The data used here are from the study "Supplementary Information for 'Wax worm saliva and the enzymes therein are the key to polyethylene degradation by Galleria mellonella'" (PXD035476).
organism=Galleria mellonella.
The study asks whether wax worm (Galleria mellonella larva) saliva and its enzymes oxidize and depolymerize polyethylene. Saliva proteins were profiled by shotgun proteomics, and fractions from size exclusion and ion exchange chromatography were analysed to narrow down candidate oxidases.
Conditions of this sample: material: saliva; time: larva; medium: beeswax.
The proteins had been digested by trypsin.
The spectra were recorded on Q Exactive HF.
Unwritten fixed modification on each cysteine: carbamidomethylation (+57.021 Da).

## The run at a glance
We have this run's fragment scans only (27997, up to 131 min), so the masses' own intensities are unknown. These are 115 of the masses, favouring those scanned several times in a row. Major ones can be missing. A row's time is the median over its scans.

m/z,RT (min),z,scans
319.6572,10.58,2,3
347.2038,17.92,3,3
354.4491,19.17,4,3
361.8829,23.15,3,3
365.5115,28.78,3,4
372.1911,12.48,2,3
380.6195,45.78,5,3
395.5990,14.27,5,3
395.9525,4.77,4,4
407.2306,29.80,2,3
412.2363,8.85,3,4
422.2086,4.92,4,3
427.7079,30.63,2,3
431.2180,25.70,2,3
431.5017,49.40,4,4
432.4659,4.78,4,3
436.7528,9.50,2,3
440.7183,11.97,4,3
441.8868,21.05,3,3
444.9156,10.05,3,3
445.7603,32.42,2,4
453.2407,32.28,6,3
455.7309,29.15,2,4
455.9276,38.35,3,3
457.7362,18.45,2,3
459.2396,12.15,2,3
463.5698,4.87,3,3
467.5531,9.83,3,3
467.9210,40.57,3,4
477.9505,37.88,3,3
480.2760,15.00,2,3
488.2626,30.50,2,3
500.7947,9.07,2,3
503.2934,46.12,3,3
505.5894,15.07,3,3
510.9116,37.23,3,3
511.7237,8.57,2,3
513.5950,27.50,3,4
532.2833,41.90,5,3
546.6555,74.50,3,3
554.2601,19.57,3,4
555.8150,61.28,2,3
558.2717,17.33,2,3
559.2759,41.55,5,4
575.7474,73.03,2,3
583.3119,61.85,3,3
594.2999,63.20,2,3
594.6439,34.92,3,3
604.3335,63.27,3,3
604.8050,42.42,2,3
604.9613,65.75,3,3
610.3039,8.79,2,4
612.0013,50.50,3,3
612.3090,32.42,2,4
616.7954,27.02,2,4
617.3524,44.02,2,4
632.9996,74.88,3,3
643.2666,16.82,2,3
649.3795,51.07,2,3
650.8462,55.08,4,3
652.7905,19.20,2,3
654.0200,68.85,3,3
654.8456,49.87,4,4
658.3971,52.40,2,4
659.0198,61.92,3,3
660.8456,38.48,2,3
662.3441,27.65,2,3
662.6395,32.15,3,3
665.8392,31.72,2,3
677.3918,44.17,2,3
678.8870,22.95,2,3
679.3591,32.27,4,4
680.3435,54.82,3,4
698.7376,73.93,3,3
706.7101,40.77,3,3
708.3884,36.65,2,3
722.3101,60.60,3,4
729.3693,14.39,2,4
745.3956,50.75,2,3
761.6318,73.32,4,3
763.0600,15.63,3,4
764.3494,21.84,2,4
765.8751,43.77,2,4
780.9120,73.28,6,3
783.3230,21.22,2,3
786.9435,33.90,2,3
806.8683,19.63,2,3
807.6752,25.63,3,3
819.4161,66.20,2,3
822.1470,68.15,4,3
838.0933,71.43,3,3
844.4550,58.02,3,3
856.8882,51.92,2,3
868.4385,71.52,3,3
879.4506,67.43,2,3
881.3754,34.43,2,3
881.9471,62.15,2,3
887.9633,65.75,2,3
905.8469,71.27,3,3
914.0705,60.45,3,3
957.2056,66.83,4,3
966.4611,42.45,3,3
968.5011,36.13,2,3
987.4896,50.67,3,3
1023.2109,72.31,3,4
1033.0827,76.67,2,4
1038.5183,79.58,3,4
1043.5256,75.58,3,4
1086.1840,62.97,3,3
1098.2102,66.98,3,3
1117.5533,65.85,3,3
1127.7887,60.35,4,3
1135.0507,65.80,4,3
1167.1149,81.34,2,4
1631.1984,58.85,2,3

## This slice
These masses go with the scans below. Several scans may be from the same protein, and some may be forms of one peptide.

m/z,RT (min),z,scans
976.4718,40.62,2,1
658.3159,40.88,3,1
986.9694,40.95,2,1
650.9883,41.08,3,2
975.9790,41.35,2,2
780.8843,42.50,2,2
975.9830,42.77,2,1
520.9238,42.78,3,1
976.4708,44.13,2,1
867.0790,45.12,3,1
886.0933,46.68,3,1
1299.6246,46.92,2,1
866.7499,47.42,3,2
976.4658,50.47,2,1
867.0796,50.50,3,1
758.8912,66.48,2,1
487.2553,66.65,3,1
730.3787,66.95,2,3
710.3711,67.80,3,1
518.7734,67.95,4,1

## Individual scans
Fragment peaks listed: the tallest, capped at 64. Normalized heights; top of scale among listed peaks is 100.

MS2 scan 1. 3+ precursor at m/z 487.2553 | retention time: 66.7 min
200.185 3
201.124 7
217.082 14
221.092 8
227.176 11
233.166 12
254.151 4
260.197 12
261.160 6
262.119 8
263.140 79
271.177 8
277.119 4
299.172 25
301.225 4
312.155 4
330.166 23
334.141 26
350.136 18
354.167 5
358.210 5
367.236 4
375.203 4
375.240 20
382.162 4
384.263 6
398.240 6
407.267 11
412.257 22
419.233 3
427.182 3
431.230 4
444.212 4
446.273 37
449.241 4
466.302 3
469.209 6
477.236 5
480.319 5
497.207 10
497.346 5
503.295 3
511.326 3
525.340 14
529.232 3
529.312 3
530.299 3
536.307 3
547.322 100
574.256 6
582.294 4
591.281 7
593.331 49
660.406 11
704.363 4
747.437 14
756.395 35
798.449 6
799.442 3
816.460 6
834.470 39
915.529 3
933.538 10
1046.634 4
Peptide: TDLFNIYGEFIK 0.99
Protein: Transferrin (LOC113509694, Q6UQ29)
Fragment assignments:
200.185 3 n/a
201.124 7 n/a
217.082 14 b2
221.092 8 n/a
227.176 11 n/a
233.166 12 n/a
254.151 4 n/a
260.197 12 y2
261.160 6 n/a
262.119 8 n/a
263.140 79 n/a
271.177 8 n/a
277.119 4 n/a
299.172 25 n/a
301.225 4 n/a
312.155 4 b3-H2O
330.166 23 b3
334.141 26 internal GEF
350.136 18 internal YGE
354.167 5 n/a
358.210 5 n/a
367.236 4 n/a
375.203 4 internal LFN
375.240 20 n/a
382.162 4 n/a
384.263 6 n/a
398.240 6 n/a
407.267 11 y3
412.257 22 n/a
419.233 3 n/a
427.182 3 n/a
431.230 4 n/a
444.212 4 n/a
446.273 37 n/a
449.241 4 a4
466.302 3 n/a
469.209 6 n/a
477.236 5 b4
480.319 5 n/a
497.207 10 internal YGEF
497.346 5 n/a
503.295 3 n/a
511.326 3 n/a
525.340 14 n/a
529.232 3 n/a
529.312 3 n/a
530.299 3 n/a
536.307 3 y4
547.322 100 n/a
574.256 6 b5-NH3
582.294 4 n/a
591.281 7 b5
593.331 49 y5
660.406 11 n/a
704.363 4 b6
747.437 14 n/a
756.395 35 y6
798.449 6 n/a
799.442 3 n/a
816.460 6 n/a
834.470 39 n/a
915.529 3 n/a
933.538 10 n/a
1046.634 4 n/a
Probably mixed in: LIGQIVSSITASLR [z=3] - b2 = 227.176; b4 = 412.257; y4 = 446.273; b5 = 525.340; y5 = 547.322; y6 = 660.406; y7 = 747.437; y8 = 834.470; y9 = 933.538

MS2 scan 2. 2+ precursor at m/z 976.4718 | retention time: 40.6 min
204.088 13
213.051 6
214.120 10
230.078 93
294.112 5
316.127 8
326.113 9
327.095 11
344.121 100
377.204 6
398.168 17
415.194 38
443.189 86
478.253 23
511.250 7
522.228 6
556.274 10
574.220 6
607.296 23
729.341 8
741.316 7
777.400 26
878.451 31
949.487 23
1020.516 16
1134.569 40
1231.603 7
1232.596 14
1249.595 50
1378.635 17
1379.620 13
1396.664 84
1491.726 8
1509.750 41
Peptide: NDNVIFN(deam)NAATGLETTEK 0.90; NDNVIFNN(deam)AATGLETTEK 0.05
These differ only in where the modification sits.
Protein: Transferrin (LOC113509694, Q6UQ29)
Fragment assignments for the leading candidate:
204.088 13 n/a
213.051 6 b2-NH3
214.120 10 internal NV
230.078 93 b2
294.112 5 n/a
316.127 8 a3
326.113 9 b3-H2O
327.095 11 b3-NH3
344.121 100 b3
377.204 6 y3
398.168 17 n/a
415.194 38 a4
443.189 86 b4
478.253 23 y4
511.250 7 n/a
522.228 6 n/a
556.274 10 b5
574.220 6 n/a
607.296 23 y5
729.341 8 n/a
741.316 7 n/a
777.400 26 y7
878.451 31 y8
949.487 23 y9
1020.516 16 y10
1134.569 40 y11
1231.603 7 n/a
1232.596 14 n/a
1249.595 50 y12
1378.635 17 n/a
1379.620 13 n/a
1396.664 84 y13
1491.726 8 y14-H2O
1509.750 41 y14

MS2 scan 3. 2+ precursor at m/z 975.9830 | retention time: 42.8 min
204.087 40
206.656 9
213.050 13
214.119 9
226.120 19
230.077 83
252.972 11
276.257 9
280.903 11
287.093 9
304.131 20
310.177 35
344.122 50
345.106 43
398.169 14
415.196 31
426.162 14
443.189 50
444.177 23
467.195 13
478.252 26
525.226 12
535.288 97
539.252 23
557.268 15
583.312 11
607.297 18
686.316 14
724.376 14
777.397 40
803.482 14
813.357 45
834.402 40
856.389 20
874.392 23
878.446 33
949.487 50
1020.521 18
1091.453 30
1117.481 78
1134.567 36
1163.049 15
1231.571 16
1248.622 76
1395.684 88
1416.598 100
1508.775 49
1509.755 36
Compared with scan 2, this peptide measures about 0.98 Da lighter. Shared peaks include that scan's b4, y4, y5, y7, y8, y9, y10 and y11. Shifted by that mass: scan 2's y12 to 1248.622, y13 to 1395.684, y14 to 1508.775.
Peptide: NDNVIFNNAATGLETTEK 0.90
Protein: Transferrin (LOC113509694, Q6UQ29)
Fragment assignments:
204.087 40 n/a
206.656 9 n/a
213.050 13 b2-NH3
214.119 9 internal NV
226.120 19 n/a
230.077 83 b2
252.972 11 n/a
276.257 9 n/a
280.903 11 n/a
287.093 9 n/a
304.131 20 n/a
310.177 35 n/a
344.122 50 b3
345.106 43 n/a
398.169 14 n/a
415.196 31 a4
426.162 14 b4-NH3
443.189 50 b4
444.177 23 n/a
467.195 13 n/a
478.252 26 y4
525.226 12 n/a
535.288 97 n/a
539.252 23 b5-NH3
557.268 15 n/a
583.312 11 n/a
607.297 18 y5
686.316 14 b6-NH3
724.376 14 n/a
777.397 40 y7
803.482 14 n/a
813.357 45 n/a
834.402 40 n/a
856.389 20 n/a
874.392 23 n/a
878.446 33 y8
949.487 50 y9
1020.521 18 y10
1091.453 30 n/a
1117.481 78 n/a
1134.567 36 y11
1163.049 15 n/a
1231.571 16 b12
1248.622 76 y12
1395.684 88 y13
1416.598 100 n/a
1508.775 49 y14
1509.755 36 n/a

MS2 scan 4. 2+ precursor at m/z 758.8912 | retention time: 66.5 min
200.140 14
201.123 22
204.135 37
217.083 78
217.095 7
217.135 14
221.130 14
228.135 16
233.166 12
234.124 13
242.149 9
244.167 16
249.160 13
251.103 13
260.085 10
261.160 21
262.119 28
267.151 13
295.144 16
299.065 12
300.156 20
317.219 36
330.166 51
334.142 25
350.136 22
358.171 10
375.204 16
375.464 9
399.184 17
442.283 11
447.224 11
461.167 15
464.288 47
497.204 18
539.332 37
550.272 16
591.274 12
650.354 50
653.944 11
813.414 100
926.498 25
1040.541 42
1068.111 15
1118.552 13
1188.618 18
Peptide: none found

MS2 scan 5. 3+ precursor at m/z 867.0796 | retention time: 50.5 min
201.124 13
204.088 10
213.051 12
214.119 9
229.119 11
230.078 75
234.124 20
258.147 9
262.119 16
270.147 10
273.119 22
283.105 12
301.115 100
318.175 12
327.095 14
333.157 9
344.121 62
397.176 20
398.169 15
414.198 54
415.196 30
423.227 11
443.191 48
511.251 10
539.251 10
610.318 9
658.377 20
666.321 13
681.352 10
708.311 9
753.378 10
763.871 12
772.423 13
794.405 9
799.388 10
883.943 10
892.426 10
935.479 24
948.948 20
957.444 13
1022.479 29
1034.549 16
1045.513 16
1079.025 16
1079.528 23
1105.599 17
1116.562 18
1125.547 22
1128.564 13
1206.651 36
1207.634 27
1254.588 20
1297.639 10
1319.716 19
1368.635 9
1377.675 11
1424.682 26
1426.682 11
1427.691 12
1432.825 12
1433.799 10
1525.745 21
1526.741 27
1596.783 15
Against scan 2, the neutral mass is about 647.29 Da heavier. Recurring here: that scan's b2, b3 and b4. Shifted by that mass: scan 2's y4 to 1125.547 (y9 here), y5 to 1254.588 (y10 here), y7 to 1424.682 (y12 here), y8 to 1525.745 (y13 here), y9 to 1596.783 (y14 here).
Peptide: NDNVIFN(deam)NAATGLETTEKQDFEK 0.50; NDNVIFNN(deam)AATGLETTEKQDFEK 0.35
These differ only in where the modification sits.
Protein: Transferrin (LOC113509694, Q6UQ29)
Fragment assignments for the leading candidate:
201.124 13 n/a
204.088 10 n/a
213.051 12 b2-NH3
214.119 9 n/a
229.119 11 n/a
230.078 75 b2
234.124 20 n/a
258.147 9 y2-H2O
262.119 16 n/a
270.147 10 n/a
273.119 22 n/a
283.105 12 n/a
301.115 100 internal N(deam)NA
318.175 12 n/a
327.095 14 b3-NH3
333.157 9 n/a
344.121 62 b3
397.176 20 n/a
398.169 15 n/a
414.198 54 n/a
415.196 30 a4
423.227 11 y3
443.191 48 b4
511.251 10 n/a
539.251 10 b5-NH3
610.318 9 n/a
658.377 20 n/a
666.321 13 n/a
681.352 10 n/a
708.311 9 n/a
753.378 10 n/a
763.871 12 n/a
772.423 13 n/a
794.405 9 y6
799.388 10 n/a
883.943 10 n/a
892.426 10 n/a
935.479 24 n/a
948.948 20 y17++
957.444 13 n/a
1022.479 29 y18++
1034.549 16 n/a
1045.513 16 n/a
1079.025 16 y19++
1079.528 23 y19++ iso1
1105.599 17 n/a
1116.562 18 n/a
1125.547 22 y9
1128.564 13 y20++
1206.651 36 n/a
1207.634 27 n/a
1254.588 20 y10
1297.639 10 n/a
1319.716 19 n/a
1368.635 9 n/a
1377.675 11 n/a
1424.682 26 y12
1426.682 11 n/a
1427.691 12 n/a
1432.825 12 n/a
1433.799 10 n/a
1525.745 21 y13
1526.741 27 y13 iso1
1596.783 15 y14

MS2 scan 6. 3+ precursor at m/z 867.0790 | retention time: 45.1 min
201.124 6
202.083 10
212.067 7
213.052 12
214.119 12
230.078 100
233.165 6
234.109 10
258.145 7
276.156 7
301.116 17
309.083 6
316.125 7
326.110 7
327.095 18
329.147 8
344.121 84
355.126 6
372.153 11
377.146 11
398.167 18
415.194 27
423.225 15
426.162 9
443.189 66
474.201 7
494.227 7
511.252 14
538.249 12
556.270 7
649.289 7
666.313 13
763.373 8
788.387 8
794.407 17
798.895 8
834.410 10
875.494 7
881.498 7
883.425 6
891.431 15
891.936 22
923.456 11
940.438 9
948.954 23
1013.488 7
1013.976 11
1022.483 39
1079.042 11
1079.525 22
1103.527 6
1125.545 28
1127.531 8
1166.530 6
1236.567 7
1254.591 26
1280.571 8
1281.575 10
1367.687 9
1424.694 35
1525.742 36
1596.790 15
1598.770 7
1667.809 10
Compared with scan 2, the neutral mass is about 647.29 Da heavier. The peaks in common include that scan's b2, b3, b4 and b5. Shifted by that mass: that scan's y4 to 1125.545 (y9 here), y5 to 1254.591 (y10 here), y7 to 1424.694 (y12 here), y8 to 1525.742 (y13 here), y9 to 1596.790 (y14 here).
Peptide: NDNVIFN(deam)NAATGLETTEKQDFEK 0.85; NDNVIFNN(deam)AATGLETTEKQDFEK 0.15
These differ only in where the modification sits.
Protein: Transferrin (LOC113509694, Q6UQ29)
Fragment assignments for the leading candidate:
201.124 6 n/a
202.083 10 a2
212.067 7 b2-H2O
213.052 12 b2-NH3
214.119 12 internal NV
230.078 100 b2
233.165 6 n/a
234.109 10 n/a
258.145 7 y2-H2O
276.156 7 y2
301.116 17 internal N(deam)NA
309.083 6 n/a
316.125 7 a3
326.110 7 b3-H2O
327.095 18 b3-NH3
329.147 8 internal DNV
344.121 84 b3
355.126 6 n/a
372.153 11 internal N(deam)NAA
377.146 11 internal FN(deam)N
398.167 18 n/a
415.194 27 a4
423.225 15 y3
426.162 9 b4-NH3
443.189 66 b4
474.201 7 n/a
494.227 7 n/a
511.252 14 n/a
538.249 12 y4
556.270 7 b5
649.289 7 y5-NH3
666.313 13 y5
763.373 8 y13++
788.387 8 n/a
794.407 17 y6
798.895 8 y14++
834.410 10 y15++
875.494 7 n/a
881.498 7 n/a
883.425 6 n/a
891.431 15 y16++
891.936 22 y16++ iso1
923.456 11 y7
940.438 9 y17-NH3++
948.954 23 y17++
1013.488 7 y18-H2O++
1013.976 11 y18-NH3++
1022.483 39 y18++
1079.042 11 n/a
1079.525 22 n/a
1103.527 6 n/a
1125.545 28 y9
1127.531 8 n/a
1166.530 6 n/a
1236.567 7 y10-H2O
1254.591 26 y10
1280.571 8 n/a
1281.575 10 n/a
1367.687 9 y11
1424.694 35 y12
1525.742 36 y13
1596.790 15 y14
1598.770 7 n/a
1667.809 10 y15

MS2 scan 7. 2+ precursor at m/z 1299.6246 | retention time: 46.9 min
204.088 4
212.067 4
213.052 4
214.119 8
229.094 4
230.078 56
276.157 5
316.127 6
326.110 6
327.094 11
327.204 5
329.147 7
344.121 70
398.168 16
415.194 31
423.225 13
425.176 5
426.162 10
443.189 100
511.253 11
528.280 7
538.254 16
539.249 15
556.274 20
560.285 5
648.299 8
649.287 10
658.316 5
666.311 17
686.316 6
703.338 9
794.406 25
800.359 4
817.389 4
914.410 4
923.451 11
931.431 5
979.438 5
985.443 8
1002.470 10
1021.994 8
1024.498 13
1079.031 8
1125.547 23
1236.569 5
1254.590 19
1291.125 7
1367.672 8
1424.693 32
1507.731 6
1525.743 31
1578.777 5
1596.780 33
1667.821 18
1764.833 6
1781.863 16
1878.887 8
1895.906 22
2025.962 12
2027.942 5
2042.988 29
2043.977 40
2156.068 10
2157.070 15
Relative to scan 6, the neutral mass is about 0.98 Da lighter. Shared peaks include scan 6's y7, y9, y10, y11, y12, y13, y14 and y15. Shifted by that mass, divided by the ion's charge: scan 6's y18++ to 1021.994.
Peptide: NDNVIFNNAATGLETTEKQDFEK 0.99
Protein: Transferrin (LOC113509694, Q6UQ29)
Fragment assignments:
204.088 4 n/a
212.067 4 b2-H2O
213.052 4 b2-NH3
214.119 8 internal NV
229.094 4 internal NN
230.078 56 b2
276.157 5 y2
316.127 6 a3
326.110 6 b3-H2O
327.094 11 b3-NH3
327.204 5 internal NVI
329.147 7 internal DNV
344.121 70 b3
398.168 16 n/a
415.194 31 a4
423.225 13 y3
425.176 5 b4-H2O
426.162 10 b4-NH3
443.189 100 b4
511.253 11 n/a
528.280 7 a5
538.254 16 y4
539.249 15 b5-NH3
556.274 20 b5
560.285 5 n/a
648.299 8 y5-H2O
649.287 10 y5-NH3
658.316 5 n/a
666.311 17 y5
686.316 6 b6-NH3
703.338 9 b6
794.406 25 y6
800.359 4 b7-NH3
817.389 4 b7
914.410 4 b8-NH3
923.451 11 y7
931.431 5 b8
979.438 5 n/a
985.443 8 b9-NH3
1002.470 10 b9
1021.994 8 y18++
1024.498 13 y8
1079.031 8 n/a
1125.547 23 y9
1236.569 5 y10-H2O
1254.590 19 y10
1291.125 7 precursor-NH3++
1367.672 8 y11
1424.693 32 y12
1507.731 6 y13-H2O
1525.743 31 y13
1578.777 5 y14-H2O
1596.780 33 y14
1667.821 18 y15
1764.833 6 y16-NH3
1781.863 16 y16
1878.887 8 y17-NH3
1895.906 22 y17
2025.962 12 y18-NH3
2027.942 5 n/a
2042.988 29 y18
2043.977 40 b19-NH3
2156.068 10 y19
2157.070 15 y19 iso1

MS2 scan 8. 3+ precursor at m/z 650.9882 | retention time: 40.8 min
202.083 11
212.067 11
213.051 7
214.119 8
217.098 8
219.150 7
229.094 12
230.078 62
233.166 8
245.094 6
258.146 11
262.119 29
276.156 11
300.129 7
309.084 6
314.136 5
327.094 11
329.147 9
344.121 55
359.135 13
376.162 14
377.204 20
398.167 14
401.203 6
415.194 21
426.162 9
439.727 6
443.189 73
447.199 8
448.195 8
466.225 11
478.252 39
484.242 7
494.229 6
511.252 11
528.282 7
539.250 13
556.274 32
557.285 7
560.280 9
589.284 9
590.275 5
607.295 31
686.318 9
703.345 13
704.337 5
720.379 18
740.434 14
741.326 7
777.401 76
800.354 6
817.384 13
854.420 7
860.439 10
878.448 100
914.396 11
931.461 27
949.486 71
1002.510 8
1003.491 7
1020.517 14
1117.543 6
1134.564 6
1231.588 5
Same neutral mass as scan 3, in a different charge state, but 2 min earlier. Recurring here: that scan's b4, y4, y5, y7, y8, y9, y10 and y11.
Peptide: NDNVIFNNAATGLETTEK 0.99
Protein: Transferrin (LOC113509694, Q6UQ29)
Fragment assignments:
202.083 11 a2
212.067 11 b2-H2O
213.051 7 b2-NH3
214.119 8 internal NV
217.098 8 n/a
219.150 7 n/a
229.094 12 internal NN
230.078 62 b2
233.166 8 n/a
245.094 6 n/a
258.146 11 y2-H2O
262.119 29 internal FN
276.156 11 y2
300.129 7 internal NNA
309.084 6 n/a
314.136 5 n/a
327.094 11 b3-NH3
329.147 9 internal DNV
344.121 55 b3
359.135 13 n/a
376.162 14 internal FNN
377.204 20 y3
398.167 14 n/a
401.203 6 internal TGLE
415.194 21 a4
426.162 9 b4-NH3
439.727 6 y8++
443.189 73 b4
447.199 8 internal FNNA
448.195 8 n/a
466.225 11 n/a
478.252 39 y4
484.242 7 n/a
494.229 6 n/a
511.252 11 n/a
528.282 7 a5
539.250 13 b5-NH3
556.274 32 b5
557.285 7 n/a
560.280 9 n/a
589.284 9 y5-H2O
590.275 5 n/a
607.295 31 y5
686.318 9 b6-NH3
703.345 13 b6
704.337 5 n/a
720.379 18 y6
740.434 14 n/a
741.326 7 n/a
777.401 76 y7
800.354 6 b7-NH3
817.384 13 b7
854.420 7 n/a
860.439 10 y8-H2O
878.448 100 y8
914.396 11 b8-NH3
931.461 27 n/a
949.486 71 y9
1002.510 8 y10-H2O
1003.491 7 y10-NH3
1020.517 14 y10
1117.543 6 y11-NH3
1134.564 6 y11
1231.588 5 n/a

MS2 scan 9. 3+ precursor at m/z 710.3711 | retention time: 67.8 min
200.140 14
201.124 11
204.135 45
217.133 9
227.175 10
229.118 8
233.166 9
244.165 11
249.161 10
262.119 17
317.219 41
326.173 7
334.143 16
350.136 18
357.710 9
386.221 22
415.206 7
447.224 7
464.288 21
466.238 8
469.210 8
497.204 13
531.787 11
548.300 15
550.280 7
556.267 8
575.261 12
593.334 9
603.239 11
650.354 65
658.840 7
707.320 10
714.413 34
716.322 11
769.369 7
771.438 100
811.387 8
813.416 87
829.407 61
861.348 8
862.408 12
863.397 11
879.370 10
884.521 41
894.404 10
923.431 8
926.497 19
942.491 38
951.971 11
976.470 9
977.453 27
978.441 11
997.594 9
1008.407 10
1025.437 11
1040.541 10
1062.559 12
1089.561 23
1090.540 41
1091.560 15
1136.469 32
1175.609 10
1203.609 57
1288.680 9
Peptide: no confident match

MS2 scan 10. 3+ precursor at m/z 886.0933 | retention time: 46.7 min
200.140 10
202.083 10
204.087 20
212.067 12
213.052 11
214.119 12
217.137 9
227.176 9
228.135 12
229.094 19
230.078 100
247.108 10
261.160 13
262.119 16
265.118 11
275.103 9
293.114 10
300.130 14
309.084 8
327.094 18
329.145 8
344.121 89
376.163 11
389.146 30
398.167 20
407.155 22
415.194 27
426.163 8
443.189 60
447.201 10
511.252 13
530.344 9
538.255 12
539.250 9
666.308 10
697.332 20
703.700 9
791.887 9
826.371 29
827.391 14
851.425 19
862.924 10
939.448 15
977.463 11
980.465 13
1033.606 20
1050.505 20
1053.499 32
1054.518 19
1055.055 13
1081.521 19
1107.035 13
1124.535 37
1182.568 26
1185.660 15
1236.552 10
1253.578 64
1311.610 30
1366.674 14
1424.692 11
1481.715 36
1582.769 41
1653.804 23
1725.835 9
Peptide: no reliable match

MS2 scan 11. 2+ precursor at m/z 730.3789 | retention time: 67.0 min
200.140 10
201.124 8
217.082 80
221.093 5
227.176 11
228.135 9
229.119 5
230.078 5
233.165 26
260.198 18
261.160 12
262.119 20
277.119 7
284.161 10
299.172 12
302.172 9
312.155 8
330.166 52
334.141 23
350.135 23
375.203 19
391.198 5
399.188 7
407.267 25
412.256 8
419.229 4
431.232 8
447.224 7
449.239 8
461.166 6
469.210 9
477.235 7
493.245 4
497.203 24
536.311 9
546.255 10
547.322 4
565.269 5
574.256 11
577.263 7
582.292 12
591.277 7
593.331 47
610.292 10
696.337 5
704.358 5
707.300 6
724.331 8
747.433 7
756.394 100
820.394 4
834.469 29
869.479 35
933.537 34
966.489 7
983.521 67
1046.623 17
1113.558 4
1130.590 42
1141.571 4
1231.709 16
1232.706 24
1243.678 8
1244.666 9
Same neutral mass as scan 1, at another charge and at about the same time. Shared peaks include that scan's b4, b5, b6, y2, y3, y4, y5 and y6.
Peptide: TDLFNIYGEFIK 0.99
Protein: Transferrin (LOC113509694, Q6UQ29)
Fragment assignments:
200.140 10 internal NI-CO
201.124 8 internal DL-CO
217.082 80 b2
221.093 5 internal YG
227.176 11 n/a
228.135 9 internal NI
229.119 5 internal DL
230.078 5 n/a
233.165 26 internal LF-CO
260.198 18 y2
261.160 12 internal LF
262.119 20 internal FN
277.119 7 internal EF
284.161 10 n/a
299.172 12 n/a
302.172 9 a3
312.155 8 b3-H2O
330.166 52 b3
334.141 23 internal GEF
350.135 23 internal YGE
375.203 19 internal LFN
391.198 5 internal NIY
399.188 7 n/a
407.267 25 y3
412.256 8 n/a
419.229 4 n/a
431.232 8 n/a
447.224 7 internal GEFI
449.239 8 a4
461.166 6 n/a
469.210 9 n/a
477.235 7 b4
493.245 4 n/a
497.203 24 internal YGEF
536.311 9 y4
546.255 10 n/a
547.322 4 n/a
565.269 5 n/a
574.256 11 b5-NH3
577.263 7 n/a
582.292 12 n/a
591.277 7 b5
593.331 47 y5
610.292 10 n/a
696.337 5 n/a
704.358 5 b6
707.300 6 n/a
724.331 8 n/a
747.433 7 n/a
756.394 100 y6
820.394 4 n/a
834.469 29 n/a
869.479 35 y7
933.537 34 n/a
966.489 7 y8-NH3
983.521 67 y8
1046.623 17 n/a
1113.558 4 y9-NH3
1130.590 42 y9
1141.571 4 n/a
1231.709 16 n/a
1232.706 24 n/a
1243.678 8 y10
1244.666 9 n/a
Probably mixed in: LIGQIVSSITASLR [z=2] - b2 = 227.176; b4 = 412.256; y5 = 547.322; y7 = 747.433; y8 = 834.469; y9 = 933.537; y10 = 1046.623; y12 = 1231.709

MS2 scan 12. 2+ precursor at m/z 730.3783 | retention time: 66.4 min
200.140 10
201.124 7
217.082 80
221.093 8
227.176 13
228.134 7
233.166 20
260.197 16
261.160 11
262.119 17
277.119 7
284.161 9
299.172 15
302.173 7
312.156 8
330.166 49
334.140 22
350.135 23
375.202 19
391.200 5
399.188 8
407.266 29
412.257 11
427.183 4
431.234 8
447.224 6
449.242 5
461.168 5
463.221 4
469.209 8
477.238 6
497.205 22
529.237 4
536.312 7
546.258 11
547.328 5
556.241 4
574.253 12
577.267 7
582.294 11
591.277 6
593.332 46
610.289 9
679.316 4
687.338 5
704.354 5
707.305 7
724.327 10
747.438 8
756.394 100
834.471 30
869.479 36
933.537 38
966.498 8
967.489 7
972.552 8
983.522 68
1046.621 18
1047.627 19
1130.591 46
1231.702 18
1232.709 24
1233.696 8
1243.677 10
Same precursor as scan 11. Shared peaks include scan 11's y3, y4, y5, y6, y7, y8, y9 and y10.
Peptide: TDLFNIYGEFIK 0.99
Protein: Transferrin (LOC113509694, Q6UQ29)
Fragment assignments:
200.140 10 internal NI-CO
201.124 7 n/a
217.082 80 b2
221.093 8 internal YG
227.176 13 n/a
228.134 7 internal NI
233.166 20 internal LF-CO
260.197 16 y2
261.160 11 internal LF
262.119 17 internal FN
277.119 7 internal EF
284.161 9 n/a
299.172 15 n/a
302.173 7 a3
312.156 8 b3-H2O
330.166 49 b3
334.140 22 internal GEF
350.135 23 internal YGE
375.202 19 internal LFN
391.200 5 internal NIY
399.188 8 n/a
407.266 29 y3
412.257 11 n/a
427.183 4 n/a
431.234 8 n/a
447.224 6 internal GEFI
449.242 5 a4
461.168 5 n/a
463.221 4 internal IYGE
469.209 8 n/a
477.238 6 b4
497.205 22 internal YGEF
529.237 4 n/a
536.312 7 y4
546.258 11 n/a
547.328 5 n/a
556.241 4 n/a
574.253 12 b5-NH3
577.267 7 n/a
582.294 11 n/a
591.277 6 b5
593.332 46 y5
610.289 9 n/a
679.316 4 n/a
687.338 5 b6-NH3
704.354 5 n/a
707.305 7 n/a
724.327 10 n/a
747.438 8 n/a
756.394 100 y6
834.471 30 n/a
869.479 36 y7
933.537 38 n/a
966.498 8 y8-NH3
967.489 7 n/a
972.552 8 n/a
983.522 68 y8
1046.621 18 n/a
1047.627 19 n/a
1130.591 46 y9
1231.702 18 n/a
1232.709 24 n/a
1233.696 8 n/a
1243.677 10 y10

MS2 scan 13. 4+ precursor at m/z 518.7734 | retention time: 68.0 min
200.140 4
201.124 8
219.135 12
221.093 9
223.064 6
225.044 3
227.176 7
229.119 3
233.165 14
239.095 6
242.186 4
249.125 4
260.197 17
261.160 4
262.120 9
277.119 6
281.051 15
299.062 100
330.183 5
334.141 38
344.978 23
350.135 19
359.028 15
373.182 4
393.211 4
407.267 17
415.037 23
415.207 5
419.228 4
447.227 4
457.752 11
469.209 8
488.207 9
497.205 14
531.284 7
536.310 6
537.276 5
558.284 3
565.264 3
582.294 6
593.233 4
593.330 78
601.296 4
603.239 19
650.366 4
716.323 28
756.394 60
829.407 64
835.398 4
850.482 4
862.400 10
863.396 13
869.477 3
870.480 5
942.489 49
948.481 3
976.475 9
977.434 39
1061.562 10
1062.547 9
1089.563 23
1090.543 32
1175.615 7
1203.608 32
Against scan 1, this peptide measures about 612.32 Da heavier. Shared peaks include that scan's y2, y3, y4, y5 and y6. Shifted by that mass: that scan's b2 to 829.407 (b7 here), b3 to 942.489 (b8 here), b4 to 1089.563 (b9 here), b5 to 1203.608 (b10 here).
Peptide: LLDDRTDLFNIYGEFIK 0.99
Protein: Transferrin (LOC113509694, Q6UQ29)
Fragment assignments:
200.140 4 n/a
201.124 8 n/a
219.135 12 n/a
221.093 9 n/a
223.064 6 n/a
225.044 3 n/a
227.176 7 b2
229.119 3 n/a
233.165 14 n/a
239.095 6 n/a
242.186 4 y2-H2O
249.125 4 n/a
260.197 17 y2
261.160 4 n/a
262.120 9 n/a
277.119 6 n/a
281.051 15 n/a
299.062 100 n/a
330.183 5 n/a
334.141 38 internal GEF
344.978 23 n/a
350.135 19 internal YGE
359.028 15 n/a
373.182 4 internal DRT
393.211 4 n/a
407.267 17 y3
415.037 23 n/a
415.207 5 b7++
419.228 4 n/a
447.227 4 internal GEFI
457.752 11 n/a
469.209 8 n/a
488.207 9 internal DDRT
497.205 14 internal YGEF
531.284 7 n/a
536.310 6 y4
537.276 5 n/a
558.284 3 n/a
565.264 3 n/a
582.294 6 n/a
593.233 4 n/a
593.330 78 y5
601.296 4 n/a
603.239 19 n/a
650.366 4 n/a
716.323 28 n/a
756.394 60 y6
829.407 64 b7
835.398 4 n/a
850.482 4 n/a
862.400 10 n/a
863.396 13 n/a
869.477 3 y7
870.480 5 n/a
942.489 49 b8
948.481 3 n/a
976.475 9 n/a
977.434 39 n/a
1061.562 10 a9
1062.547 9 n/a
1089.563 23 b9
1090.543 32 n/a
1175.615 7 a10
1203.608 32 b10

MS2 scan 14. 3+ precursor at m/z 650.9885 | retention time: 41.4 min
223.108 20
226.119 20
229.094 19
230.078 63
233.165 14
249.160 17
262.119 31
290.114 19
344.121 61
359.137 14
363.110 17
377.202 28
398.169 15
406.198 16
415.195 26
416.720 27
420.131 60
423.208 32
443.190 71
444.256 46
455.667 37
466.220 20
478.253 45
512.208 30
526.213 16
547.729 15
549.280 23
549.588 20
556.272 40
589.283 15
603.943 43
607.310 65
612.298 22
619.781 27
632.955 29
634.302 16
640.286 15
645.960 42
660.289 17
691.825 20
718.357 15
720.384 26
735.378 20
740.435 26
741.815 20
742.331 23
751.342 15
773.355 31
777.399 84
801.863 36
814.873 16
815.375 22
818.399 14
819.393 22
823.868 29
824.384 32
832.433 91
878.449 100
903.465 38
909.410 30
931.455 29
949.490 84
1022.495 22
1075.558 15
The same precursor as scan 8. Recurring here: that scan's b4, b5, y3, y4, y6, y7, y8 and y9.
Peptide: NDNVIFNNAATGLETTEK 0.99
Protein: Transferrin (LOC113509694, Q6UQ29)
Fragment assignments:
223.108 20 n/a
226.119 20 n/a
229.094 19 n/a
230.078 63 b2
233.165 14 n/a
249.160 17 n/a
262.119 31 n/a
290.114 19 n/a
344.121 61 b3
359.137 14 n/a
363.110 17 n/a
377.202 28 y3
398.169 15 n/a
406.198 16 n/a
415.195 26 a4
416.720 27 n/a
420.131 60 n/a
423.208 32 n/a
443.190 71 b4
444.256 46 n/a
455.667 37 n/a
466.220 20 n/a
478.253 45 y4
512.208 30 n/a
526.213 16 n/a
547.729 15 n/a
549.280 23 n/a
549.588 20 n/a
556.272 40 b5
589.283 15 y5-H2O
603.943 43 n/a
607.310 65 n/a
612.298 22 n/a
619.781 27 n/a
632.955 29 n/a
634.302 16 n/a
640.286 15 n/a
645.960 42 n/a
660.289 17 n/a
691.825 20 n/a
718.357 15 n/a
720.384 26 y6
735.378 20 n/a
740.435 26 n/a
741.815 20 n/a
742.331 23 n/a
751.342 15 n/a
773.355 31 n/a
777.399 84 y7
801.863 36 n/a
814.873 16 n/a
815.375 22 n/a
818.399 14 n/a
819.393 22 n/a
823.868 29 n/a
824.384 32 n/a
832.433 91 n/a
878.449 100 y8
903.465 38 n/a
909.410 30 n/a
931.455 29 n/a
949.490 84 y9
1022.495 22 n/a
1075.558 15 n/a

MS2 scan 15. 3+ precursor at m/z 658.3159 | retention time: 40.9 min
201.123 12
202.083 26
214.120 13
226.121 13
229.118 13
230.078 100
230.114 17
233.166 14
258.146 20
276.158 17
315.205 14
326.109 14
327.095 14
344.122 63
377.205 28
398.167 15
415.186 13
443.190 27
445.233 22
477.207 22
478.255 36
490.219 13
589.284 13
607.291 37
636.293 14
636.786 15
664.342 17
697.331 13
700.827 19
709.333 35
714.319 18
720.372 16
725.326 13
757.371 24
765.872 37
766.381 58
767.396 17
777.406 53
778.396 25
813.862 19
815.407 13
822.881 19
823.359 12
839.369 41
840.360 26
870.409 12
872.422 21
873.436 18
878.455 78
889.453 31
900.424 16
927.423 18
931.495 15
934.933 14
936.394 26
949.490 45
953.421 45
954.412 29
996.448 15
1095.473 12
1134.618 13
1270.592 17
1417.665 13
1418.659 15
Peptide: unidentified

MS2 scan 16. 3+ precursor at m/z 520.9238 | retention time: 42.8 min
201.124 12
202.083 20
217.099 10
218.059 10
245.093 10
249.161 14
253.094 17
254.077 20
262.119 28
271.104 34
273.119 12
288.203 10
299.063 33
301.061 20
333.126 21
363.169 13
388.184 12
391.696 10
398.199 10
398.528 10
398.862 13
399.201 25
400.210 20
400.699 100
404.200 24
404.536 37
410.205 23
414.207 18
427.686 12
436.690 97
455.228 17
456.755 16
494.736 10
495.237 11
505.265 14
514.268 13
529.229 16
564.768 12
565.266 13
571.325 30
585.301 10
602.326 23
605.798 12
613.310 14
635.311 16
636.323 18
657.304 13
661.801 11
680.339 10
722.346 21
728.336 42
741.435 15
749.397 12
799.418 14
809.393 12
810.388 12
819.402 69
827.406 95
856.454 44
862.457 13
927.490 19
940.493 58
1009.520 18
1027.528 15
Peptide: FNTIHDVISNCGIA 0.99
Protein: Transferrin (LOC113509694, Q6UQ29)
Fragment assignments:
201.124 12 n/a
202.083 20 n/a
217.099 10 n/a
218.059 10 n/a
245.093 10 b2-NH3
249.161 14 n/a
253.094 17 n/a
254.077 20 n/a
262.119 28 b2
271.104 34 n/a
273.119 12 n/a
288.203 10 n/a
299.063 33 n/a
301.061 20 n/a
333.126 21 n/a
363.169 13 b3
388.184 12 n/a
391.696 10 n/a
398.199 10 n/a
398.528 10 n/a
398.862 13 n/a
399.201 25 n/a
400.210 20 n/a
400.699 100 n/a
404.200 24 n/a
404.536 37 n/a
410.205 23 n/a
414.207 18 b7++
427.686 12 n/a
436.690 97 n/a
455.228 17 n/a
456.755 16 n/a
494.736 10 n/a
495.237 11 n/a
505.265 14 b9-H2O++
514.268 13 b9++
529.229 16 n/a
564.768 12 n/a
565.266 13 n/a
571.325 30 n/a
585.301 10 n/a
602.326 23 n/a
605.798 12 n/a
613.310 14 b5
635.311 16 n/a
636.323 18 n/a
657.304 13 n/a
661.801 11 n/a
680.339 10 n/a
722.346 21 n/a
728.336 42 b6
741.435 15 n/a
749.397 12 n/a
799.418 14 a7
809.393 12 b7-H2O
810.388 12 b7-NH3
819.402 69 n/a
827.406 95 b7
856.454 44 n/a
862.457 13 n/a
927.490 19 n/a
940.493 58 b8
1009.520 18 b9-H2O
1027.528 15 b9

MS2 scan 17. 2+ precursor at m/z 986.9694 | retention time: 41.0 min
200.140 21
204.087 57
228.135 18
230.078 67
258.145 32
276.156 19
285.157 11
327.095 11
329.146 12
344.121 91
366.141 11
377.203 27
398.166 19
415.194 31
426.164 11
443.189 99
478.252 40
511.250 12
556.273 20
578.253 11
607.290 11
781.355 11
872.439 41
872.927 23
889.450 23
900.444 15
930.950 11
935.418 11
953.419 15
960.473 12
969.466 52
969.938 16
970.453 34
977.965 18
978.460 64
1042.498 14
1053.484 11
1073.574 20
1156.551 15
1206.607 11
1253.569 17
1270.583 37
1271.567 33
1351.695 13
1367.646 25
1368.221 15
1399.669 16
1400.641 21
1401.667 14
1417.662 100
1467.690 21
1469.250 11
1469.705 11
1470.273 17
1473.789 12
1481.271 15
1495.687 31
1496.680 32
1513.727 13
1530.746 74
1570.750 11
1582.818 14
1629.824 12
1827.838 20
Against scan 3, this peptide measures about 21.97 Da heavier. The peaks in common include that scan's b2, b3, b4 and y4. Moved by the same mass: scan 3's y10 to 1042.498, y11 to 1156.551, y12 to 1270.583, y13 to 1417.662, y14 to 1530.746.
Peptide: NDNVIFNNAATGLETTEK with a sodium ion in place of a proton (+21.982 Da) (unlocalised) 0.90
Protein: Transferrin (LOC113509694, Q6UQ29)
Fragment assignments:
200.140 21 n/a
204.087 57 n/a
228.135 18 n/a
230.078 67 b2
258.145 32 y2-H2O
276.156 19 y2
285.157 11 n/a
327.095 11 b3-NH3
329.146 12 internal DNV
344.121 91 b3
366.141 11 n/a
377.203 27 y3
398.166 19 n/a
415.194 31 a4
426.164 11 b4-NH3
443.189 99 b4
478.252 40 y4
511.250 12 n/a
556.273 20 b5
578.253 11 n/a
607.290 11 n/a
781.355 11 n/a
872.439 41 y16++
872.927 23 n/a
889.450 23 n/a
900.444 15 n/a
930.950 11 n/a
935.418 11 n/a
953.419 15 n/a
960.473 12 n/a
969.466 52 n/a
969.938 16 n/a
970.453 34 n/a
977.965 18 precursor-H2O++
978.460 64 precursor-NH3++
1042.498 14 y10
1053.484 11 n/a
1073.574 20 n/a
1156.551 15 y11
1206.607 11 n/a
1253.569 17 y12-NH3
1270.583 37 y12
1271.567 33 n/a
1351.695 13 n/a
1367.646 25 n/a
1368.221 15 n/a
1399.669 16 n/a
1400.641 21 y13-NH3
1401.667 14 n/a
1417.662 100 y13
1467.690 21 a14
1469.250 11 n/a
1469.705 11 n/a
1470.273 17 n/a
1473.789 12 n/a
1481.271 15 n/a
1495.687 31 b14
1496.680 32 b14 iso1
1513.727 13 y14-NH3
1530.746 74 y14
1570.750 11 n/a
1582.818 14 n/a
1629.824 12 y15
1827.838 20 n/a

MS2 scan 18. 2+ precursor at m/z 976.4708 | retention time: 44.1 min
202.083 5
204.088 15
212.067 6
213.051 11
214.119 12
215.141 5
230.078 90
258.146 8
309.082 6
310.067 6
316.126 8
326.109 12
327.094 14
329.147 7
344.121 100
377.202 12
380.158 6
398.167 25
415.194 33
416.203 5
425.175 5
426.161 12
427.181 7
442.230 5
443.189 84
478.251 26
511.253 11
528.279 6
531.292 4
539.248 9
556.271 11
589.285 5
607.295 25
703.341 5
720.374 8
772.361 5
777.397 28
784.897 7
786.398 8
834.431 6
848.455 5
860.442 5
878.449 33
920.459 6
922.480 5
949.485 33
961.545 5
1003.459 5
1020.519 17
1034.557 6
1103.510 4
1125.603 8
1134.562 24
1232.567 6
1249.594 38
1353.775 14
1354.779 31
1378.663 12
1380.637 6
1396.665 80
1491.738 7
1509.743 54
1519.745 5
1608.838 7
Same precursor as scan 2, but 4 min later. Recurring here: that scan's y7, y8, y9, y10, y11, y12, y13 and y14.
Peptide: NDNVIFN(deam)NAATGLETTEK 0.98
Protein: Transferrin (LOC113509694, Q6UQ29)
Fragment assignments:
202.083 5 a2
204.088 15 n/a
212.067 6 b2-H2O
213.051 11 b2-NH3
214.119 12 internal NV
215.141 5 n/a
230.078 90 b2
258.146 8 y2-H2O
309.082 6 n/a
310.067 6 n/a
316.126 8 a3
326.109 12 b3-H2O
327.094 14 b3-NH3
329.147 7 internal DNV
344.121 100 b3
377.202 12 y3
380.158 6 n/a
398.167 25 n/a
415.194 33 a4
416.203 5 n/a
425.175 5 b4-H2O
426.161 12 b4-NH3
427.181 7 n/a
442.230 5 internal DNVI
443.189 84 b4
478.251 26 y4
511.253 11 n/a
528.279 6 a5
531.292 4 n/a
539.248 9 b5-NH3
556.271 11 b5
589.285 5 y5-H2O
607.295 25 y5
703.341 5 b6
720.374 8 y6
772.361 5 n/a
777.397 28 y7
784.897 7 n/a
786.398 8 n/a
834.431 6 n/a
848.455 5 n/a
860.442 5 y8-H2O
878.449 33 y8
920.459 6 n/a
922.480 5 n/a
949.485 33 y9
961.545 5 n/a
1003.459 5 b9
1020.519 17 y10
1034.557 6 n/a
1103.510 4 n/a
1125.603 8 n/a
1134.562 24 y11
1232.567 6 b12
1249.594 38 y12
1353.775 14 n/a
1354.779 31 n/a
1378.663 12 y13-H2O
1380.637 6 n/a
1396.665 80 y13
1491.738 7 y14-H2O
1509.743 54 y14
1519.745 5 n/a
1608.838 7 n/a

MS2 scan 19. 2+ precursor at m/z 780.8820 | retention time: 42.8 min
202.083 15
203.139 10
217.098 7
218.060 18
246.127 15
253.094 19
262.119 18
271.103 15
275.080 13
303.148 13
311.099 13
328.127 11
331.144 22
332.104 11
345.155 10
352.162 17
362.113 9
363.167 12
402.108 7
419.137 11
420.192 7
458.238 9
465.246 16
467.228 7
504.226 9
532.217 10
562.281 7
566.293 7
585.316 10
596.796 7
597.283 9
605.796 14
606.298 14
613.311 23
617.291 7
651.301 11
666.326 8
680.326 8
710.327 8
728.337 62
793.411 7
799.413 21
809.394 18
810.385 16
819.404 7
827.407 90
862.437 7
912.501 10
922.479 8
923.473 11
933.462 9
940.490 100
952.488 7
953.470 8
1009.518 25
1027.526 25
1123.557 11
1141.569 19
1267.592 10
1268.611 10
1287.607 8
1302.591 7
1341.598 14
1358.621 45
Same neutral mass as scan 16, in a different charge state and at about the same time. Shared peaks include scan 16's b2, b3, b5, b6, b7, b8 and b9.
Peptide: FNTIHDVISNCGIA 0.99
Protein: Transferrin (LOC113509694, Q6UQ29)
Fragment assignments:
202.083 15 internal SN
203.139 10 y2
217.098 7 n/a
218.060 18 internal CG
246.127 15 n/a
253.094 19 internal HD
262.119 18 b2
271.103 15 n/a
275.080 13 internal NC
303.148 13 n/a
311.099 13 n/a
328.127 11 n/a
331.144 22 internal CGI
332.104 11 internal NCG
345.155 10 b3-H2O
352.162 17 internal HDV
362.113 9 internal SNC
363.167 12 b3
402.108 7 n/a
419.137 11 internal SNCG
420.192 7 y4
458.238 9 b4-H2O
465.246 16 internal IHDV
467.228 7 internal TIHD
504.226 9 n/a
532.217 10 n/a
562.281 7 b10-H2O++
566.293 7 n/a
585.316 10 a5
596.796 7 n/a
597.283 9 n/a
605.796 14 n/a
606.298 14 n/a
613.311 23 b5
617.291 7 n/a
651.301 11 b11++
666.326 8 n/a
680.326 8 n/a
710.327 8 b6-H2O
728.337 62 b6
793.411 7 n/a
799.413 21 a7
809.394 18 b7-H2O
810.385 16 b7-NH3
819.404 7 n/a
827.407 90 b7
862.437 7 n/a
912.501 10 a8
922.479 8 b8-H2O
923.473 11 n/a
933.462 9 n/a
940.490 100 b8
952.488 7 n/a
953.470 8 n/a
1009.518 25 b9-H2O
1027.526 25 b9
1123.557 11 b10-H2O
1141.569 19 b10
1267.592 10 n/a
1268.611 10 n/a
1287.607 8 n/a
1302.591 7 n/a
1341.598 14 b12-NH3
1358.621 45 b12

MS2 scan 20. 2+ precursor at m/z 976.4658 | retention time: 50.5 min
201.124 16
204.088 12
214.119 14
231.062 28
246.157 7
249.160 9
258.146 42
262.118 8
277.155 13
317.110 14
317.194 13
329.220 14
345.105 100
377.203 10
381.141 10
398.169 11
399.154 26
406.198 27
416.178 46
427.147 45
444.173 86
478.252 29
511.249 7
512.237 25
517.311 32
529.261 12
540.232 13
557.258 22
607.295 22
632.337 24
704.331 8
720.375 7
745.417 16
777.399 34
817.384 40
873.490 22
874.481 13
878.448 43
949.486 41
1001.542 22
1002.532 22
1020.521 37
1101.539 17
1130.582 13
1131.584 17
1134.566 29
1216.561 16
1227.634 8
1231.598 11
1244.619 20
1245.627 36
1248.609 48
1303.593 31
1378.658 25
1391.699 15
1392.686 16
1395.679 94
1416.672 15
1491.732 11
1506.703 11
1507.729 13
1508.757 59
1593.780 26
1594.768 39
The same precursor as scan 18, but 6 min later. A modification may sit on another residue here, which would move the fragments between the two sites. Recurring here: that scan's y4, y5, y6, y7, y8, y9, y10 and y11.
Peptide: N(deam)DNVIFNNAATGLETTEK 0.80; NDN(deam)VIFNNAATGLETTEK 0.10
These differ only in where the modification sits.
Protein: Transferrin (LOC113509694, Q6UQ29)
Fragment assignments for the leading candidate:
201.124 16 n/a
204.088 12 n/a
214.119 14 internal NV
231.062 28 b2
246.157 7 n/a
249.160 9 n/a
258.146 42 y2-H2O
262.118 8 internal FN
277.155 13 n/a
317.110 14 a3
317.194 13 n/a
329.220 14 n/a
345.105 100 b3
377.203 10 y3
381.141 10 n/a
398.169 11 n/a
399.154 26 n/a
406.198 27 n/a
416.178 46 a4
427.147 45 b4-NH3
444.173 86 b4
478.252 29 y4
511.249 7 n/a
512.237 25 n/a
517.311 32 n/a
529.261 12 a5
540.232 13 b5-NH3
557.258 22 b5
607.295 22 y5
632.337 24 n/a
704.331 8 b6
720.375 7 y6
745.417 16 n/a
777.399 34 y7
817.384 40 n/a
873.490 22 n/a
874.481 13 n/a
878.448 43 y8
949.486 41 y9
1001.542 22 n/a
1002.532 22 n/a
1020.521 37 y10
1101.539 17 n/a
1130.582 13 n/a
1131.584 17 n/a
1134.566 29 y11
1216.561 16 n/a
1227.634 8 n/a
1231.598 11 n/a
1244.619 20 n/a
1245.627 36 n/a
1248.609 48 y12
1303.593 31 n/a
1378.658 25 y13-NH3
1391.699 15 n/a
1392.686 16 n/a
1395.679 94 y13
1416.672 15 n/a
1491.732 11 y14-NH3
1506.703 11 n/a
1507.729 13 n/a
1508.757 59 y14
1593.780 26 n/a
1594.768 39 n/a

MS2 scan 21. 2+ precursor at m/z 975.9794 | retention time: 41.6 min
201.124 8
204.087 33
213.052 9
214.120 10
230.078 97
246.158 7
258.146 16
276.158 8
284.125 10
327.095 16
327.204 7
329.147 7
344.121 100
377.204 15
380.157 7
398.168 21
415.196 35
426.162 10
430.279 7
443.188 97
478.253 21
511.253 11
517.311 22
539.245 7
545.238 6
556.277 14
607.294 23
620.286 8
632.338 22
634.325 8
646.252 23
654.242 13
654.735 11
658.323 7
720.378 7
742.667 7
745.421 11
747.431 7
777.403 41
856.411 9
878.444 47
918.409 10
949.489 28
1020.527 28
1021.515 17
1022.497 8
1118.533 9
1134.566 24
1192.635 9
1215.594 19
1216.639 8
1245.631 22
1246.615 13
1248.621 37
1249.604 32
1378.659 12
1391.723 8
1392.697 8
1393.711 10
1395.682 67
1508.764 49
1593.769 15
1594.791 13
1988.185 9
The same neutral mass as scan 14, in a different charge state and at about the same time. The peaks in common include that scan's b4, b5, y3, y4, y6, y7, y8 and y9.
Peptide: NDNVIFNNAATGLETTEK 0.99
Protein: Transferrin (LOC113509694, Q6UQ29)
Fragment assignments:
201.124 8 n/a
204.087 33 n/a
213.052 9 b2-NH3
214.120 10 internal NV
230.078 97 b2
246.158 7 n/a
258.146 16 y2-H2O
276.158 8 y2
284.125 10 n/a
327.095 16 b3-NH3
327.204 7 internal NVI
329.147 7 internal DNV
344.121 100 b3
377.204 15 y3
380.157 7 n/a
398.168 21 n/a
415.196 35 a4
426.162 10 b4-NH3
430.279 7 n/a
443.188 97 b4
478.253 21 y4
511.253 11 n/a
517.311 22 n/a
539.245 7 b5-NH3
545.238 6 n/a
556.277 14 b5
607.294 23 y5
620.286 8 n/a
632.338 22 n/a
634.325 8 n/a
646.252 23 n/a
654.242 13 n/a
654.735 11 n/a
658.323 7 n/a
720.378 7 y6
742.667 7 n/a
745.421 11 n/a
747.431 7 n/a
777.403 41 y7
856.411 9 n/a
878.444 47 y8
918.409 10 n/a
949.489 28 y9
1020.527 28 y10
1021.515 17 n/a
1022.497 8 n/a
1118.533 9 n/a
1134.566 24 y11
1192.635 9 n/a
1215.594 19 n/a
1216.639 8 n/a
1245.631 22 n/a
1246.615 13 n/a
1248.621 37 y12
1249.604 32 n/a
1378.659 12 y13-NH3
1391.723 8 n/a
1392.697 8 n/a
1393.711 10 n/a
1395.682 67 y13
1508.764 49 y14
1593.769 15 n/a
1594.791 13 n/a
1988.185 9 n/a

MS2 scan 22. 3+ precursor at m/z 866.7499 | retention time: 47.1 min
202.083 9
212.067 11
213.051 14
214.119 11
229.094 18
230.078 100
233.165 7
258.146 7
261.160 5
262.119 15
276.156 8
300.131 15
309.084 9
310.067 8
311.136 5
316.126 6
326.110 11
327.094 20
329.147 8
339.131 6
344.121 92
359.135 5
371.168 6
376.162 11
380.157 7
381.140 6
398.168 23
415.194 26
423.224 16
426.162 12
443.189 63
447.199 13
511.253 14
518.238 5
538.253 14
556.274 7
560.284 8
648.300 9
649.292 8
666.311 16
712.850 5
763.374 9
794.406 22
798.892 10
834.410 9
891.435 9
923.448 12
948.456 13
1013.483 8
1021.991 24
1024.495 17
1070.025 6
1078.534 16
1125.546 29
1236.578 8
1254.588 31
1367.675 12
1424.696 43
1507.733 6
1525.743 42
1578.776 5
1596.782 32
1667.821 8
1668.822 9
Same neutral mass as scan 7, at another charge and at about the same time. Recurring here: that scan's y9, y10, y11, y12, y13, y14, y15 and y18++.
Peptide: NDNVIFNNAATGLETTEKQDFEK 0.99
Protein: Transferrin (LOC113509694, Q6UQ29)
Fragment assignments:
202.083 9 a2
212.067 11 b2-H2O
213.051 14 b2-NH3
214.119 11 internal NV
229.094 18 internal NN
230.078 100 b2
233.165 7 internal IF-CO
258.146 7 y2-H2O
261.160 5 internal IF
262.119 15 internal FN
276.156 8 y2
300.131 15 internal NNA
309.084 9 n/a
310.067 8 n/a
311.136 5 n/a
316.126 6 a3
326.110 11 b3-H2O
327.094 20 b3-NH3
329.147 8 internal DNV
339.131 6 n/a
344.121 92 b3
359.135 5 n/a
371.168 6 internal NNAA
376.162 11 internal FNN
380.157 7 n/a
381.140 6 n/a
398.168 23 n/a
415.194 26 a4
423.224 16 y3
426.162 12 b4-NH3
443.189 63 b4
447.199 13 internal FNNA
511.253 14 n/a
518.238 5 n/a
538.253 14 y4
556.274 7 b5
560.284 8 n/a
648.300 9 y5-H2O
649.292 8 n/a
666.311 16 y5
712.850 5 y12++
763.374 9 y13++
794.406 22 y6
798.892 10 y14++
834.410 9 y15++
891.435 9 y16++
923.448 12 y7
948.456 13 y17++
1013.483 8 y18-NH3++
1021.991 24 y18++
1024.495 17 y8
1070.025 6 y19-NH3++
1078.534 16 y19++
1125.546 29 y9
1236.578 8 y10-H2O
1254.588 31 y10
1367.675 12 y11
1424.696 43 y12
1507.733 6 y13-H2O
1525.743 42 y13
1578.776 5 y14-H2O
1596.782 32 y14
1667.821 8 y15
1668.822 9 y15 iso1

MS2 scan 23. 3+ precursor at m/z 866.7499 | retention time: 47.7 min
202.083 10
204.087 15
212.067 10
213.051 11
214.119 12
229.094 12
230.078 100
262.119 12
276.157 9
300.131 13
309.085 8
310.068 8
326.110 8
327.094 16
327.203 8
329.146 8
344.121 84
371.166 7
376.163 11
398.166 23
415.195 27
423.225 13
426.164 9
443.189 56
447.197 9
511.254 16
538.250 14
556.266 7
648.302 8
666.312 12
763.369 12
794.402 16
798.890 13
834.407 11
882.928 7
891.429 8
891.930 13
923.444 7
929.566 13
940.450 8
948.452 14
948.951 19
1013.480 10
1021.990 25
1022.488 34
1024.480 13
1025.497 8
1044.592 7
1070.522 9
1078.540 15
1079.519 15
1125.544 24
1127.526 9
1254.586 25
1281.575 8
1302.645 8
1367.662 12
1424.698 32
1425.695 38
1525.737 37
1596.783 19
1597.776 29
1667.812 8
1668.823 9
The same precursor as scan 22. Shared peaks include scan 22's y14, y14++, y15, y15++, y16++, y17++, y18++ and y19++.
Peptide: NDNVIFNNAATGLETTEKQDFEK 0.99
Protein: Transferrin (LOC113509694, Q6UQ29)
Fragment assignments:
202.083 10 a2
204.087 15 n/a
212.067 10 b2-H2O
213.051 11 b2-NH3
214.119 12 internal NV
229.094 12 internal NN
230.078 100 b2
262.119 12 internal FN
276.157 9 y2
300.131 13 internal NNA
309.085 8 n/a
310.068 8 n/a
326.110 8 b3-H2O
327.094 16 b3-NH3
327.203 8 internal NVI
329.146 8 internal DNV
344.121 84 b3
371.166 7 internal NNAA
376.163 11 internal FNN
398.166 23 n/a
415.195 27 a4
423.225 13 y3
426.164 9 b4-NH3
443.189 56 b4
447.197 9 internal FNNA
511.254 16 n/a
538.250 14 y4
556.266 7 b5
648.302 8 y5-H2O
666.312 12 y5
763.369 12 y13++
794.402 16 y6
798.890 13 y14++
834.407 11 y15++
882.928 7 y16-NH3++
891.429 8 y16++
891.930 13 y16++ iso1
923.444 7 y7
929.566 13 n/a
940.450 8 n/a
948.452 14 y17++
948.951 19 y17++ iso1
1013.480 10 y18-NH3++
1021.990 25 y18++
1022.488 34 b19-NH3++
1024.480 13 y8
1025.497 8 n/a
1044.592 7 n/a
1070.522 9 n/a
1078.540 15 y19++
1079.519 15 b20-H2O++
1125.544 24 y9
1127.526 9 n/a
1254.586 25 y10
1281.575 8 n/a
1302.645 8 n/a
1367.662 12 y11
1424.698 32 y12
1425.695 38 y12 iso1
1525.737 37 y13
1596.783 19 y14
1597.776 29 y14 iso1
1667.812 8 y15
1668.823 9 y15 iso1

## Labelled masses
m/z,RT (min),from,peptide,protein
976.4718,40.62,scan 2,NDNVIFN(deam)NAATGLETTEK (site uncertain),Transferrin (Q6UQ29)
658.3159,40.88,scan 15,unknown,-
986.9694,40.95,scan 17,"NDNVIFNNAATGLETTEK plus a sodium ion in place of a proton (+21.982 Da), site not determined",Transferrin (Q6UQ29)
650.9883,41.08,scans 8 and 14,NDNVIFNNAATGLETTEK,Transferrin (Q6UQ29)
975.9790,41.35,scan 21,NDNVIFNNAATGLETTEK,Transferrin (Q6UQ29)
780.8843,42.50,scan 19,FNTIHDVISNCGIA,Transferrin (Q6UQ29)
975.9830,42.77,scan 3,NDNVIFNNAATGLETTEK,Transferrin (Q6UQ29)
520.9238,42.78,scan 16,FNTIHDVISNCGIA,Transferrin (Q6UQ29)
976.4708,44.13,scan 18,NDNVIFN(deam)NAATGLETTEK,Transferrin (Q6UQ29)
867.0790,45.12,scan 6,NDNVIFN(deam)NAATGLETTEKQDFEK (site uncertain),Transferrin (Q6UQ29)
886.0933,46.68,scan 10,unknown,-
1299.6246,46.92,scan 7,NDNVIFNNAATGLETTEKQDFEK,Transferrin (Q6UQ29)
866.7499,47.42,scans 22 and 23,NDNVIFNNAATGLETTEKQDFEK,Transferrin (Q6UQ29)
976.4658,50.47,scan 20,N(deam)DNVIFNNAATGLETTEK (site uncertain),Transferrin (Q6UQ29)
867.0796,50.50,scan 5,NDNVIFN(deam)NAATGLETTEKQDFEK (site uncertain),Transferrin (Q6UQ29)
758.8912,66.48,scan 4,unknown,-
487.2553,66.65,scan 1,TDLFNIYGEFIK,Transferrin (Q6UQ29)
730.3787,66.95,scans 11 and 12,TDLFNIYGEFIK,Transferrin (Q6UQ29)
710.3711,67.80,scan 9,unknown,-
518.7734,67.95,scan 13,LLDDRTDLFNIYGEFIK,Transferrin (Q6UQ29)

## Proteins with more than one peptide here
- Scans 1, 2, 3, 5, 6, 7, 8, 11, 12, 13, 14, 16, 17, 18, 19, 20, 21, 22 and 23: 5 peptides of Transferrin (LOC113509694, Q6UQ29). These scans cover residues 627-680 of its 680 residues.